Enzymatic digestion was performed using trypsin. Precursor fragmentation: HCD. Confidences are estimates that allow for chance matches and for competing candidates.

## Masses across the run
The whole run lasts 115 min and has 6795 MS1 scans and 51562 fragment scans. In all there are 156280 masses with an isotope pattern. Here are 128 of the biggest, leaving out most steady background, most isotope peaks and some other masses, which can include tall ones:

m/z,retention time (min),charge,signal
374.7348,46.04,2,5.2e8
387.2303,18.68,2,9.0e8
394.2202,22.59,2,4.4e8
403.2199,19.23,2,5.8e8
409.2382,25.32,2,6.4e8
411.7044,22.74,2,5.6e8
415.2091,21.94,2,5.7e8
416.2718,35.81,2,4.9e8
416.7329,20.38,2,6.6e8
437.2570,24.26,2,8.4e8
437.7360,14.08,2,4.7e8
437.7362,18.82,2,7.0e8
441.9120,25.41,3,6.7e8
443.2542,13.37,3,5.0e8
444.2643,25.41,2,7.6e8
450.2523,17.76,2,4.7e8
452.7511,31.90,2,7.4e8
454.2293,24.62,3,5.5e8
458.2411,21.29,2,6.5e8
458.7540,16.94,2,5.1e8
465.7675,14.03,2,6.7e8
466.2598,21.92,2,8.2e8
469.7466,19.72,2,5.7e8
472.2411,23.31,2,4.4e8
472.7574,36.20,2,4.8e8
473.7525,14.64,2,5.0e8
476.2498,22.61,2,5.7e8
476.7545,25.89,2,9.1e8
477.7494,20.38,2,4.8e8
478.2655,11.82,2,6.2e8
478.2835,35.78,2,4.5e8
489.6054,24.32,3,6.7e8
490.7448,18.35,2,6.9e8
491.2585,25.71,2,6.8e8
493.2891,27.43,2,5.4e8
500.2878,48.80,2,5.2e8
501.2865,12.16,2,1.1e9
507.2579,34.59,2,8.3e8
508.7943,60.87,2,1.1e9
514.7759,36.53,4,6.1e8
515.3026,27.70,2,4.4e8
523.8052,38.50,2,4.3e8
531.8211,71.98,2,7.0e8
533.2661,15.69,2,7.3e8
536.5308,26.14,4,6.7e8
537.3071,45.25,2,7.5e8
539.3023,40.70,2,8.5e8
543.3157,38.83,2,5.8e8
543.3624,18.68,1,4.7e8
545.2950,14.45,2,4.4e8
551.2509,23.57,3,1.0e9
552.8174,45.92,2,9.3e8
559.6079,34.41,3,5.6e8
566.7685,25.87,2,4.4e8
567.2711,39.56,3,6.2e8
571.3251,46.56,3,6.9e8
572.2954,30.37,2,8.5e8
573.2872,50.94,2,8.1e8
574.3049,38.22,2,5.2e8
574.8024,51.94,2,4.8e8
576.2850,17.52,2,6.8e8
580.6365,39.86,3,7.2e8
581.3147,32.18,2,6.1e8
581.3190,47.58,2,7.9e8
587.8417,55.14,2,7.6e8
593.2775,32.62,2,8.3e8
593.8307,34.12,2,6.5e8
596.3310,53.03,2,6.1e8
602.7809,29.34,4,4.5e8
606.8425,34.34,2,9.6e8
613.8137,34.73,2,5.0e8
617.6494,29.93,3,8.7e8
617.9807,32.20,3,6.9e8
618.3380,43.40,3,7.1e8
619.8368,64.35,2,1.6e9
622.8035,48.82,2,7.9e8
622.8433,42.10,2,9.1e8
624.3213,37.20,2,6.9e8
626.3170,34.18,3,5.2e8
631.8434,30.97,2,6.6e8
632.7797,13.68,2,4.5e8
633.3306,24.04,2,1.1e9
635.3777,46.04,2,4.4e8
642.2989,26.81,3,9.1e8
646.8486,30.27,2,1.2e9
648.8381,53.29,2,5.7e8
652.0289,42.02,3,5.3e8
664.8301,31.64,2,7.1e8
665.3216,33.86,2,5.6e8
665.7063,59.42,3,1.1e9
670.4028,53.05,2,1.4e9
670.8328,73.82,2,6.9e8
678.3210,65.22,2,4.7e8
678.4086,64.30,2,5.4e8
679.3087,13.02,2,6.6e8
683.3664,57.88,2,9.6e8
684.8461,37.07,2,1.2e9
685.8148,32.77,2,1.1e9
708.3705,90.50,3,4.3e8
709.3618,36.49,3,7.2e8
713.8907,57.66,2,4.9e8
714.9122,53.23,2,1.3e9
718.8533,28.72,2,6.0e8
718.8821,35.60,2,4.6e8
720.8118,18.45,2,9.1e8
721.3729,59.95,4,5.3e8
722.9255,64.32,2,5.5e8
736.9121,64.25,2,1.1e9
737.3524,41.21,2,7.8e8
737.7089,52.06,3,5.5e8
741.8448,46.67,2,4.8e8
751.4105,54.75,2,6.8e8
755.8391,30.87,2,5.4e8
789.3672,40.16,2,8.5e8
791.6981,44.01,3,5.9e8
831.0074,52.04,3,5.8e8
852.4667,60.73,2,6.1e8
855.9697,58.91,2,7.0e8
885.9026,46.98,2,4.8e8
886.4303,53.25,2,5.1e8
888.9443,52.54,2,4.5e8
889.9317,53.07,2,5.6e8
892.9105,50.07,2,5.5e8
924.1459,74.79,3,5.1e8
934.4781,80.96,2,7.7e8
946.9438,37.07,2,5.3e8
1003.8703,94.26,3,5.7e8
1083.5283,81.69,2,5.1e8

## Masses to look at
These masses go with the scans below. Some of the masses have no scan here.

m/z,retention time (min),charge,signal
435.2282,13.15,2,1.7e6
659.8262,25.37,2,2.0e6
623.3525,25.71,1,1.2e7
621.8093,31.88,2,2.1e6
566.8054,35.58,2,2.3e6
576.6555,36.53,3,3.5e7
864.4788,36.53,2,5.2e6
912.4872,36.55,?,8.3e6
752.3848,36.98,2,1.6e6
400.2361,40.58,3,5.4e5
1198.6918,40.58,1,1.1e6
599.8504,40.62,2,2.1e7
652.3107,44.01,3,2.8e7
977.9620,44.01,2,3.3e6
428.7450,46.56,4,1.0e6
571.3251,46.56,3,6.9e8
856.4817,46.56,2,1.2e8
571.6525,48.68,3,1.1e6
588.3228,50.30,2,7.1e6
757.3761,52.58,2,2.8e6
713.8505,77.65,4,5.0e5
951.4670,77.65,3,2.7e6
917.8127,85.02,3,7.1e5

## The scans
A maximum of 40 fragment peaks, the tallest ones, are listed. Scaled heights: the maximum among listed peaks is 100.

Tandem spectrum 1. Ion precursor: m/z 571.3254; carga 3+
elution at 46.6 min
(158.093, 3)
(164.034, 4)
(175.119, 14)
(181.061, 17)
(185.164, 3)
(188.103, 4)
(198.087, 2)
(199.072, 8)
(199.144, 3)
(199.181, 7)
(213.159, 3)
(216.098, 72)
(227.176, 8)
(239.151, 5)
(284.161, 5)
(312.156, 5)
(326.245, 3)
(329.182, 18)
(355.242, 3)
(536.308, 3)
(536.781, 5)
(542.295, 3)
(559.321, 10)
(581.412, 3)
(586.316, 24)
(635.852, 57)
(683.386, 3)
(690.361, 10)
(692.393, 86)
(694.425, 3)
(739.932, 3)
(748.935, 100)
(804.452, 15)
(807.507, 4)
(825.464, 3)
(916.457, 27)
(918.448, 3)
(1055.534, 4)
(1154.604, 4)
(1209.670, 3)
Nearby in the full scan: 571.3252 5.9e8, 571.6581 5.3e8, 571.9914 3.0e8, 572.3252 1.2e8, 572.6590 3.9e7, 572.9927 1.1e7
Identified fragments: {"175.12": "y1", "559.32": "y5", "690.36": "y6", "916.46": "y8", "536.78": "y9²⁺", "586.32": "y10²⁺", "635.85": "y11²⁺", "692.39": "y12²⁺", "748.94": "y13²⁺", "216.10": "b2", "329.18": "b3", "158.09": "y1-NH3", "542.30": "y5-NH3", "1055.53": "y9-NH3", "1154.60": "y10-NH3", "683.39": "y12-H2O²⁺", "739.93": "y13-H2O²⁺", "804.45": "y14-NH3²⁺", "198.09": "b2-H2O", "199.07": "b2-NH3", "312.16": "b3-NH3", "188.10": "a2", "185.16": "int LV-CO", "199.14": "int VV", "199.18": "int LL-CO", "213.16": "int LV", "227.18": "int LL", "326.25": "int LLV"}
Possible peptides:
- SQLLVVRPEMPSSLR | high

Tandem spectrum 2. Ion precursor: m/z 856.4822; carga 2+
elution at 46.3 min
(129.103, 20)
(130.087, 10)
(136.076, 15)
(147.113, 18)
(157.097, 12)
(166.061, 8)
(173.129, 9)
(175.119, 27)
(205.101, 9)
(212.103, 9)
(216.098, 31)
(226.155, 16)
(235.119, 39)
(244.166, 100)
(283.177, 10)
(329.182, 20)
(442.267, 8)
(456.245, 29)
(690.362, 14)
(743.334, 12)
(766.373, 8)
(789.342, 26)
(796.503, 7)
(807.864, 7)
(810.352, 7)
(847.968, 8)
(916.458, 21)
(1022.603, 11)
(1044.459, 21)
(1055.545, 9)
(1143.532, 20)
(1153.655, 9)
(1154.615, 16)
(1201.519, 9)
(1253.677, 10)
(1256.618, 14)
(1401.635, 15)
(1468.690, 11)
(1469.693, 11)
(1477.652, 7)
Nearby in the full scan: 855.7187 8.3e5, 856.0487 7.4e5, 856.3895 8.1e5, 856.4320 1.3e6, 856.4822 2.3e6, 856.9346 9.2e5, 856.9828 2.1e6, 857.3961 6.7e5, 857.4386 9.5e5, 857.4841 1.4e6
Same neutral mass as scan 1, at another charge and at about the same time. Shared peaks include that scan's b2, b3, y1, y6 and y8.
Identified fragments: {"175.12": "y1", "690.36": "y6", "916.46": "y8", "216.10": "b2", "329.18": "b3", "442.27": "b4", "796.50": "b7", "1022.60": "b9", "1253.68": "y11-NH3", "847.97": "precursor-NH3²⁺"}
Possible peptides:
- SQLLVVRPEMPSSLR | high

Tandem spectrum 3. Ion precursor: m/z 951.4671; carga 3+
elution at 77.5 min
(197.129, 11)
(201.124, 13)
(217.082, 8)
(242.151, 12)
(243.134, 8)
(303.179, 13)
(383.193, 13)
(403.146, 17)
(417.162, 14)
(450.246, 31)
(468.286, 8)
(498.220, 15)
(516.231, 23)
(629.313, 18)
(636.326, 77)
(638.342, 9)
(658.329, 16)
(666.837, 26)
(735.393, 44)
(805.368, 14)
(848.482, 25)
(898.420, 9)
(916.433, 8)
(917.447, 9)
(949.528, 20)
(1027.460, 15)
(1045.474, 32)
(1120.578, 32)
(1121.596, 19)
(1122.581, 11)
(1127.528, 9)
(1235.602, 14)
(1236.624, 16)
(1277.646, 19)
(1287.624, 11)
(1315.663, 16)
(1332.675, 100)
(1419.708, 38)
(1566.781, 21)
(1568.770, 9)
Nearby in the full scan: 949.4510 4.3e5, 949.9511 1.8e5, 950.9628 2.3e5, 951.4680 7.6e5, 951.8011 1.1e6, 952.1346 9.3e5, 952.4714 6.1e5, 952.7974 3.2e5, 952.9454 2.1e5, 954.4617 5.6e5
Identified fragments: {"303.18": "y2", "450.25": "y3", "636.33": "y4", "735.39": "y5", "848.48": "y6", "949.53": "y7", "1120.58": "y9", "1235.60": "y10", "1332.68": "y11", "666.84": "y11²⁺", "1419.71": "y12", "1566.78": "y13", "201.12": "b2", "516.23": "b5", "629.31": "b6", "916.43": "b9", "1045.47": "b10", "1315.66": "y11-NH3", "658.33": "y11-NH3²⁺", "498.22": "b5-H2O", "898.42": "b9-H2O", "1027.46": "b10-H2O", "217.08": "int SE", "242.15": "int LQ", "243.13": "int EI", "403.15": "int SEGE", "417.16": "int SAEE"}
Possible peptides:
- ISEGEISAEELQFSPDGNTLVWFQR | high

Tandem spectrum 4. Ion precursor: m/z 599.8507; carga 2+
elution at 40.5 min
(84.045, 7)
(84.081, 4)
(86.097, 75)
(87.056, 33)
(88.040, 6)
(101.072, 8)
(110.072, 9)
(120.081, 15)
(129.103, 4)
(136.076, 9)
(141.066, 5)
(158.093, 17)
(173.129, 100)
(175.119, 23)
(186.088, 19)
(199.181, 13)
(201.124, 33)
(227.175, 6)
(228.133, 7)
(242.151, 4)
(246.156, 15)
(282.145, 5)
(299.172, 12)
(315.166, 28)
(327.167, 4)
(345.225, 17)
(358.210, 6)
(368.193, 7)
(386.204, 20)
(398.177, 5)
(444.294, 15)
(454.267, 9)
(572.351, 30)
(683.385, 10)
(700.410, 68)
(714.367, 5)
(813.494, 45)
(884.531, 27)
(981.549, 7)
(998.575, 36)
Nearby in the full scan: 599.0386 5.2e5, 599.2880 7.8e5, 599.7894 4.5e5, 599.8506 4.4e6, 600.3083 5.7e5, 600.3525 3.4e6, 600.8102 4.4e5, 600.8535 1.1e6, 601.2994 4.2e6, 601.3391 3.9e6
Identified fragments: {"175.12": "y1", "246.16": "y2", "345.23": "y3", "444.29": "y4", "572.35": "y5", "700.41": "y6", "813.49": "y7", "884.53": "y8", "998.58": "y9", "201.12": "b2", "315.17": "b3", "386.20": "b4", "158.09": "y1-NH3", "683.39": "y6-NH3", "981.55": "y9-NH3", "368.19": "b4-H2O", "173.13": "a2", "358.21": "a4", "186.09": "int NA", "228.13": "int LN", "242.15": "int LQ", "299.17": "int LNA", "84.05": "imm(Q-NH3)", "86.10": "imm(L/I)", "87.06": "imm(N)", "101.07": "imm(Q)"}
Possible peptides:
- SLNALQQVVAR | high

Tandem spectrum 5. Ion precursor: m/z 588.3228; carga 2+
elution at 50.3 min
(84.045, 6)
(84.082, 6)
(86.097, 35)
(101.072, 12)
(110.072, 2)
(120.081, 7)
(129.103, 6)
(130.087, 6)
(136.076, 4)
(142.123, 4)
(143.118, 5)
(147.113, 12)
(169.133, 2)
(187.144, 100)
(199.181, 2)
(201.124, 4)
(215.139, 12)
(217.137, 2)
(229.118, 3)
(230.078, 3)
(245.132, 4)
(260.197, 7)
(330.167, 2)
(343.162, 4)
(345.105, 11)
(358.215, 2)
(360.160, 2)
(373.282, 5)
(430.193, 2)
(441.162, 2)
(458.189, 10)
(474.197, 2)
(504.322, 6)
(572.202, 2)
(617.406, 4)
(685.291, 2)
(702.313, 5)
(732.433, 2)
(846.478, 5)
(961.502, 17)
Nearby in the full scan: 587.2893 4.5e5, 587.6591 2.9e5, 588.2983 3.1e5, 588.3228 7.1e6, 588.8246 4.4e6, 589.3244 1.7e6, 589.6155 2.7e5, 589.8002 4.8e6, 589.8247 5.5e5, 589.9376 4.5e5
Identified fragments: no ion series assigned
Possible peptides: no peptide assigned

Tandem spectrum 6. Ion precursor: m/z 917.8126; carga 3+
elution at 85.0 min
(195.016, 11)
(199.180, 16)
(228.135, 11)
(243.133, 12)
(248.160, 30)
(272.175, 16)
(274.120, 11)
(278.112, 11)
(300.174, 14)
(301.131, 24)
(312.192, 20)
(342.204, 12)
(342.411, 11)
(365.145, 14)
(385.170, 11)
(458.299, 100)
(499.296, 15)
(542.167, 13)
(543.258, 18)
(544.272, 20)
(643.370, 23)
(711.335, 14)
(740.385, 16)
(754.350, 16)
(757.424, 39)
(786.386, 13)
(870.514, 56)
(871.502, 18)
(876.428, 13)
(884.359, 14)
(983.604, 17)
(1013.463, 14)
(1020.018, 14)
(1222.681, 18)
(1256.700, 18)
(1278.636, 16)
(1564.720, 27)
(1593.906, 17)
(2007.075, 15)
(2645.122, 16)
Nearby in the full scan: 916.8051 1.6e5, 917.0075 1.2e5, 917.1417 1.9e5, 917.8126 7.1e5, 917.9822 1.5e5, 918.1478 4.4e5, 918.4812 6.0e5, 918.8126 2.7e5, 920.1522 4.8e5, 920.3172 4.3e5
Identified fragments: {"248.16": "y2", "458.30": "y4", "643.37": "y6", "757.42": "y7", "870.51": "y8", "983.60": "y9", "1256.70": "y11", "301.13": "b2", "543.26": "b4", "740.39": "y7-NH3", "754.35": "b6-NH3", "1564.72": "b15-H2O", "228.14": "int NL", "243.13": "int LE", "272.18": "int WL-CO", "274.12": "int SW", "300.17": "int WL", "312.19": "int PLT"}
Possible peptides:
- WNLELDGPSPGTEVSWLLNGQPLTK | fairly high

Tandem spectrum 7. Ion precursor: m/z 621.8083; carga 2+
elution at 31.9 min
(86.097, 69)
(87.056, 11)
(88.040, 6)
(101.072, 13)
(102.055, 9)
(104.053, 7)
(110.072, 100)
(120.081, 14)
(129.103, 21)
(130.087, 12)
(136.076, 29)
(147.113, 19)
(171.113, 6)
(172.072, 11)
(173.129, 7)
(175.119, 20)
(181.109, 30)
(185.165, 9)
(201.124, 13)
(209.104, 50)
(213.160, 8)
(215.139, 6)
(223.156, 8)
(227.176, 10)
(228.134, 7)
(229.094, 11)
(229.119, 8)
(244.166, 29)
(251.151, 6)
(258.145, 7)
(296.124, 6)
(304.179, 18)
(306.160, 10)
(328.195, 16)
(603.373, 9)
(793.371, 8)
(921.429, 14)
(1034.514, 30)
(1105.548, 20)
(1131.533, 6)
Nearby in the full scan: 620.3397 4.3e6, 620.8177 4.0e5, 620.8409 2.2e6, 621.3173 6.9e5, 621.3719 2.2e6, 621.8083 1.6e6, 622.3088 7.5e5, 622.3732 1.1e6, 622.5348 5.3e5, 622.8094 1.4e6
Identified fragments: {"175.12": "y1", "306.16": "y2", "793.37": "y6", "921.43": "y7", "1034.51": "y8", "1105.55": "y9", "209.10": "b2", "304.18": "b3-H2O", "181.11": "a2", "228.13": "int LN", "86.10": "imm(L/I)", "87.06": "imm(N)", "101.07": "imm(Q)", "102.06": "imm(E)", "104.05": "imm(M)", "110.07": "imm(H)"}
Possible peptides:
- HALQMLNEMR | high

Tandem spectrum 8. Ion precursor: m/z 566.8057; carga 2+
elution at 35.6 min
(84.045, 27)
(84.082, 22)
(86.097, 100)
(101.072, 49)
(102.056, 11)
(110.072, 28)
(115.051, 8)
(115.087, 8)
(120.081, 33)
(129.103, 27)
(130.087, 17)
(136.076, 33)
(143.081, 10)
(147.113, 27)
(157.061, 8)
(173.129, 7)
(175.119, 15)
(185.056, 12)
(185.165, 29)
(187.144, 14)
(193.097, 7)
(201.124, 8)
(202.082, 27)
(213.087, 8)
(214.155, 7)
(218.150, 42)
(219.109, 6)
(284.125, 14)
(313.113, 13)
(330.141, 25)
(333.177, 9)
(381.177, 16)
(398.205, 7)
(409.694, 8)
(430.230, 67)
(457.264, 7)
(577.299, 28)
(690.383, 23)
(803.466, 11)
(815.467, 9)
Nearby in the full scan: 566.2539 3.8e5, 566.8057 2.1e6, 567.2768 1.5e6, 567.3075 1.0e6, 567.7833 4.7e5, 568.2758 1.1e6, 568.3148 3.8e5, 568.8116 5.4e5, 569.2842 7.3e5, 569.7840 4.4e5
Identified fragments: {"147.11": "y1", "218.15": "y2", "333.18": "y3", "430.23": "y4", "577.30": "y5", "690.38": "y6", "803.47": "y7", "202.08": "b2", "330.14": "b3", "129.10": "y1-H2O", "130.09": "y1-NH3", "201.12": "y2-NH3", "457.26": "y8-H2O²⁺", "185.06": "b2-NH3", "313.11": "b3-NH3", "213.09": "int PD", "284.13": "int PDA", "84.05": "imm(Q-NH3)", "84.08": "imm(K-NH3)", "86.10": "imm(L/I)", "101.07": "imm(Q)", "120.08": "imm(F)"}
Possible peptides:
- SNQILFPDAK | high

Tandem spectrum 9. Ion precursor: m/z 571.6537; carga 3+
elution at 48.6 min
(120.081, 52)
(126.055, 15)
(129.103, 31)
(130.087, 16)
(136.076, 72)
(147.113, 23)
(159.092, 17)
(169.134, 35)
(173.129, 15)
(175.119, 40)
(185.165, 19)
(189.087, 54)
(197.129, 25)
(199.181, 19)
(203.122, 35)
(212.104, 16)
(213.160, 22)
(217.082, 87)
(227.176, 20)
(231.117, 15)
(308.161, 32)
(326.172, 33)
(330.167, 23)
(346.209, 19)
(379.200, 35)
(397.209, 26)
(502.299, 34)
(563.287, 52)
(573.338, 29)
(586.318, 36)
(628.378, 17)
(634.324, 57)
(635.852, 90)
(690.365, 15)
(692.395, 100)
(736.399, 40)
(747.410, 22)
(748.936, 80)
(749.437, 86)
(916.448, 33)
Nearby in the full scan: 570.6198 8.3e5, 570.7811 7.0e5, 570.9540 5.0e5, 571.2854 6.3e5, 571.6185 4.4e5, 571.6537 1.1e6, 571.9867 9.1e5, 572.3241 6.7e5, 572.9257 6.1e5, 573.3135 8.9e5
Compared with scan 1, this peptide measures about 0.98 Da heavier. Recurring here: scan 1's y1, y6, y10²⁺, y11²⁺, y12²⁺ and y13²⁺. Moved by the same mass: that scan's b2 to 217.08, b3 to 330.17.
Identified fragments: {"175.12": "y1", "690.37": "y6", "586.32": "y10²⁺", "635.85": "y11²⁺", "692.40": "y12²⁺", "748.94": "y13²⁺", "217.08": "b2", "330.17": "b3", "189.09": "a2", "749.44": "y13²⁺ 13C"}
Possible peptides:
- SQ(deam)LLVVRPEMPSSLR | high

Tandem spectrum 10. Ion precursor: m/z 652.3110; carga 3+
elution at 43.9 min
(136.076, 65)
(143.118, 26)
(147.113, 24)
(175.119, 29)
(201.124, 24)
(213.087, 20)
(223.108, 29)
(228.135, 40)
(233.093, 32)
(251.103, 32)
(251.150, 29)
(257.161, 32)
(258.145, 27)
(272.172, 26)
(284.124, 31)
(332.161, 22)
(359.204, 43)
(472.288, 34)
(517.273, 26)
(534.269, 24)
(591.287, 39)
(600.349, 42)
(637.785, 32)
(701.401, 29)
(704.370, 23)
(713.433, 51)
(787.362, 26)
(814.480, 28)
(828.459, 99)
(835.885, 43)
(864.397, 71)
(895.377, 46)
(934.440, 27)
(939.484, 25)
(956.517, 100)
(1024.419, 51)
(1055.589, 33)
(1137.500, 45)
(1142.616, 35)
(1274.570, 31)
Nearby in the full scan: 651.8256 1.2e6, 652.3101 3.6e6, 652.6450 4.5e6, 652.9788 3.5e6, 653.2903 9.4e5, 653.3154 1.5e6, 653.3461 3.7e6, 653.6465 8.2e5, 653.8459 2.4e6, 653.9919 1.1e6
Identified fragments: {"147.11": "y1", "517.27": "y4", "895.38": "y7", "1024.42": "y8", "1137.50": "y9", "1274.57": "y10", "637.79": "y10²⁺", "787.36": "y13²⁺", "835.89": "y14²⁺", "864.40": "y15²⁺", "228.14": "b3", "257.16": "y2-H2O", "258.15": "y2-NH3", "284.12": "int PDA", "534.27": "int PDALH"}
Possible peptides:
- GGLGPDALHLESC(cam)MNQQK | high

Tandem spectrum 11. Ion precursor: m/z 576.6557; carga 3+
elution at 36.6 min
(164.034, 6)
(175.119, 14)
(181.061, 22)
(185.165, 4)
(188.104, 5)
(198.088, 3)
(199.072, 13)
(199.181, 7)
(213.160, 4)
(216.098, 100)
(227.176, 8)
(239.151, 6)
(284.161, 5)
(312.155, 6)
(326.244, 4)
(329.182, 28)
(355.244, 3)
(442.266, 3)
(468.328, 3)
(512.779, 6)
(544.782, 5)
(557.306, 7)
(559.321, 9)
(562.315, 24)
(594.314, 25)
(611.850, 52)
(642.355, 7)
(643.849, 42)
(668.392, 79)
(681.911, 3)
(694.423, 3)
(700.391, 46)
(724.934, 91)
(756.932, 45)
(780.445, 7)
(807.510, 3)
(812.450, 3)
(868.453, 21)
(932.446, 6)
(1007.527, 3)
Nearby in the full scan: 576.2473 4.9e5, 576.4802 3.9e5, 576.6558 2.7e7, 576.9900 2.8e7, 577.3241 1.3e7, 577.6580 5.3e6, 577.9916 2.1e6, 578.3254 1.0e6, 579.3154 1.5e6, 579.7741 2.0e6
Relative to scan 1, the neutral mass is about 15.99 Da heavier. The peaks in common include scan 1's b2, b3, y1 and y5. Shifted by that mass, divided by the ion's charge: scan 1's y8 to 932.45, y9²⁺ to 544.78, y10²⁺ to 594.31, y11²⁺ to 643.85, y12²⁺ to 700.39.
Identified fragments: {"175.12": "y1", "559.32": "y5", "932.45": "y8", "544.78": "y9²⁺", "594.31": "y10²⁺", "643.85": "y11²⁺", "700.39": "y12²⁺", "756.93": "y13²⁺", "216.10": "b2", "329.18": "b3", "442.27": "b4", "642.36": "y6-CH4SO", "868.45": "y8-CH4SO", "512.78": "y9-CH4SO²⁺", "562.32": "y10-CH4SO²⁺", "611.85": "y11-CH4SO²⁺", "668.39": "y12-CH4SO²⁺", "724.93": "y13-CH4SO²⁺", "812.45": "y14-NH3²⁺", "198.09": "b2-H2O", "199.07": "b2-NH3", "312.16": "b3-NH3", "188.10": "a2", "185.17": "int LV-CO", "199.18": "int LL-CO", "213.16": "int LV", "227.18": "int LL", "326.24": "int LLV", "355.24": "int VVR", "468.33": "int LVVR"}
Possible peptides:
- SQLLVVRPEM(ox)PSSLR | high

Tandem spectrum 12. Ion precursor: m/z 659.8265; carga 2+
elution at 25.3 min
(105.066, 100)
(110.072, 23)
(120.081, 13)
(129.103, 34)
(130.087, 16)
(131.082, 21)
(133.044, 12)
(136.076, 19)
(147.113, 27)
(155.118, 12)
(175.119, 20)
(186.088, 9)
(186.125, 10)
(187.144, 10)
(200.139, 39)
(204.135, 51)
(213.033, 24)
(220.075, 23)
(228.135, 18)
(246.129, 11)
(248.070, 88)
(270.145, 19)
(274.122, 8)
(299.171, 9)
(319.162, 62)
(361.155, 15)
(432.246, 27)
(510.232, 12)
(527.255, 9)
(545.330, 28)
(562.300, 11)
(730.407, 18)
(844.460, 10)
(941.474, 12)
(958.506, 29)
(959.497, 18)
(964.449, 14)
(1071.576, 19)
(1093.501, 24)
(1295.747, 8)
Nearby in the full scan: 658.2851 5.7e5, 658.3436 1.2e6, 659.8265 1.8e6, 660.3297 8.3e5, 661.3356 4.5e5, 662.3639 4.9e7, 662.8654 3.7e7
Identified fragments: {"147.11": "y1", "204.14": "y2", "319.16": "y3", "432.25": "y4", "545.33": "y5", "730.41": "y7", "844.46": "y8", "1071.58": "y10", "248.07": "b2", "361.16": "b3", "129.10": "y1-H2O", "130.09": "y1-NH3", "186.13": "y2-H2O", "941.47": "y9-NH3", "220.08": "a2", "186.09": "int GQ", "200.14": "int LN-CO", "228.14": "int LN", "246.13": "int C(cam)L-CO", "274.12": "int C(cam)L", "299.17": "int GQL", "133.04": "imm(C(cam))"}
Possible peptides:
- SC(cam)LNNGQLIDGK | high

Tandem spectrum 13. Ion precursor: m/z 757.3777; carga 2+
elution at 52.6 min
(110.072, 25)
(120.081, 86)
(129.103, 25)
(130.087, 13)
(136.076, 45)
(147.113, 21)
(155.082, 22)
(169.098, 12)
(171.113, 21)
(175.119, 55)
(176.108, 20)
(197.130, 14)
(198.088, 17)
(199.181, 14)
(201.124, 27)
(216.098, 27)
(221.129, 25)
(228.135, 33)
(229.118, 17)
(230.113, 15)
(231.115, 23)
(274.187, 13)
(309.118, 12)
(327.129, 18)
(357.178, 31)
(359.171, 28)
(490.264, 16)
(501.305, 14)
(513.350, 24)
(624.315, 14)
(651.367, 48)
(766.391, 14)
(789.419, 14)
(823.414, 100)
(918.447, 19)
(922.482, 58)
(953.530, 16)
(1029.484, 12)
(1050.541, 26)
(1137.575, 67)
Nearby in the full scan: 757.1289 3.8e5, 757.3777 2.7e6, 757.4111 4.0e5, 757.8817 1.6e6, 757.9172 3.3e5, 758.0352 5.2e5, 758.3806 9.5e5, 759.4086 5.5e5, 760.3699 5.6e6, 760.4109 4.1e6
Identified fragments: {"175.12": "y1", "274.19": "y2", "651.37": "y5", "766.39": "y6", "823.41": "y7", "922.48": "y8", "1050.54": "y9", "1137.58": "y10", "624.32": "y11-H2O²⁺", "231.12": "b2-H2O", "359.17": "b3-H2O", "221.13": "a2", "198.09": "int QS-H2O", "216.10": "int QS", "228.14": "int QV", "230.11": "int TQ", "120.08": "imm(F)"}
Possible peptides:
- FTQSQVGDMFVVR | high

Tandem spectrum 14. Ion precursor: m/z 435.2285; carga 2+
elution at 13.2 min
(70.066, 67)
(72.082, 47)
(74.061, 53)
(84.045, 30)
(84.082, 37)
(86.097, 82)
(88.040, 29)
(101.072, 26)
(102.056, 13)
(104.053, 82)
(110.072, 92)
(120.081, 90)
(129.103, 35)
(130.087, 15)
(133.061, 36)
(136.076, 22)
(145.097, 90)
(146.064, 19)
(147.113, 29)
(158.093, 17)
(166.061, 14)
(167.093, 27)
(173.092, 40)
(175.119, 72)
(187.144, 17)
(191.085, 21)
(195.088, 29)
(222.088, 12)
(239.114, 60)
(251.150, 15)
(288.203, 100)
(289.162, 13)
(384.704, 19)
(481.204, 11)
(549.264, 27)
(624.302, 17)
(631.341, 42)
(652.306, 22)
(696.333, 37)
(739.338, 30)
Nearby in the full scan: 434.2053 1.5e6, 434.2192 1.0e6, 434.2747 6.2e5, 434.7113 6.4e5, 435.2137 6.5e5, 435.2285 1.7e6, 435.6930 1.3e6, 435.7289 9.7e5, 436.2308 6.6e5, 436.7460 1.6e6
Identified fragments: {"175.12": "y1", "288.20": "y2", "631.34": "y5", "384.70": "y6²⁺", "239.11": "b2", "158.09": "y1-NH3", "74.06": "a1", "481.20": "int HLDD", "86.10": "imm(L/I)", "88.04": "imm(D)", "110.07": "imm(H)"}
Possible peptides:
- THLDDIR | high

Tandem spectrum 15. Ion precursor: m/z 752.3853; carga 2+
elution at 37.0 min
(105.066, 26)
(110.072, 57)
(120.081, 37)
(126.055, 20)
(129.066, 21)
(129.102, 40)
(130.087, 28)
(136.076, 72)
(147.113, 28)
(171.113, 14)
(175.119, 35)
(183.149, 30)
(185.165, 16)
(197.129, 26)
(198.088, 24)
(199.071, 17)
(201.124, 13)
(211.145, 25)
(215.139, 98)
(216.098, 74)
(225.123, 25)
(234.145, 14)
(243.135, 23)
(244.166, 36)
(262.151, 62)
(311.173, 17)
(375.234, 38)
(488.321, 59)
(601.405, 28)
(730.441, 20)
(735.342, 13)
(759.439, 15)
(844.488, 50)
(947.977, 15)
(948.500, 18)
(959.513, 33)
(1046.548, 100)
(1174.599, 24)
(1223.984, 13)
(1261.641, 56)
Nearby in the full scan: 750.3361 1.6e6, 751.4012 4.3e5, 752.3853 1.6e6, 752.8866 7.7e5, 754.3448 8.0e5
Identified fragments: {"175.12": "y1", "262.15": "y2", "375.23": "y3", "488.32": "y4", "601.41": "y5", "730.44": "y6", "844.49": "y7", "959.51": "y8", "1046.55": "y9", "1174.60": "y10", "1261.64": "y11", "243.14": "b2", "225.12": "b2-H2O", "215.14": "a2", "198.09": "int SQ-H2O", "201.12": "int LS", "216.10": "int SQ"}
Possible peptides:
- ELSQSDNEILISR | high

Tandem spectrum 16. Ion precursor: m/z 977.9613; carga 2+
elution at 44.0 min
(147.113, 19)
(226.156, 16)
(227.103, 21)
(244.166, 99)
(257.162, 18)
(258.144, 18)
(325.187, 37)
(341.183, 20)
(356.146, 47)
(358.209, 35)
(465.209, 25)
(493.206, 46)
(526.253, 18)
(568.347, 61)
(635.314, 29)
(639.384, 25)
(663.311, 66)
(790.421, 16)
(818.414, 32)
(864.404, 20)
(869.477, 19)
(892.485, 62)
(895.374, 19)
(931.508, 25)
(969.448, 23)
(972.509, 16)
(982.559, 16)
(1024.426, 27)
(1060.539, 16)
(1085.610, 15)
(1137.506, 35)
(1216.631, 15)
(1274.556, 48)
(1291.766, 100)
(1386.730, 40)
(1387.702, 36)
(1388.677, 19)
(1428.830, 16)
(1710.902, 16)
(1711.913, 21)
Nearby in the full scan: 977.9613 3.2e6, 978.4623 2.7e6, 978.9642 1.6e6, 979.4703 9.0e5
The same neutral mass as scan 10, at another charge and at about the same time. Recurring here: scan 10's y1, y7, y8, y9, y10 and y15²⁺.
Identified fragments: {"147.11": "y1", "895.37": "y7", "1024.43": "y8", "1137.51": "y9", "1274.56": "y10", "864.40": "y15²⁺", "818.41": "b9", "931.51": "b10", "1060.54": "b11", "257.16": "y2-H2O", "258.14": "y2-NH3", "790.42": "a9", "969.45": "precursor-NH3²⁺", "325.19": "int GLGP"}
Possible peptides:
- GGLGPDALHLESC(cam)MNQQK | fairly high

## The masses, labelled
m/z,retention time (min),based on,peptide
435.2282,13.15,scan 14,THLDDIR
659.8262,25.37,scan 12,SC(cam)LNNGQLIDGK
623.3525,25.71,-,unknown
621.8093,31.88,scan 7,HALQMLNEMR
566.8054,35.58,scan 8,SNQILFPDAK
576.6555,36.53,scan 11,SQLLVVRPEM(ox)PSSLR
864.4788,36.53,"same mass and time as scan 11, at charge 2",SQLLVVRPEM(ox)PSSLR
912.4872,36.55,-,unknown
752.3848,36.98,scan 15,ELSQSDNEILISR
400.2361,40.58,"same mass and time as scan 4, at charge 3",SLNALQQVVAR
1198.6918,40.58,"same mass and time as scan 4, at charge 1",SLNALQQVVAR
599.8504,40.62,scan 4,SLNALQQVVAR
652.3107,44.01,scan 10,GGLGPDALHLESC(cam)MNQQK
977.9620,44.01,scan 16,GGLGPDALHLESC(cam)MNQQK
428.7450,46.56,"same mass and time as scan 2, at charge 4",SQLLVVRPEMPSSLR
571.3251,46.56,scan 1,SQLLVVRPEMPSSLR
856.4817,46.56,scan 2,SQLLVVRPEMPSSLR
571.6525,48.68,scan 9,SQ(deam)LLVVRPEMPSSLR
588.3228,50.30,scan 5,unknown
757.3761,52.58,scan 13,FTQSQVGDMFVVR
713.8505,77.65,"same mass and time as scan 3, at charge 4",ISEGEISAEELQFSPDGNTLVWFQR
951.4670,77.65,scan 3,ISEGEISAEELQFSPDGNTLVWFQR
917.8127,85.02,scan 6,WNLELDGPSPGTEVSWLLNGQPLTK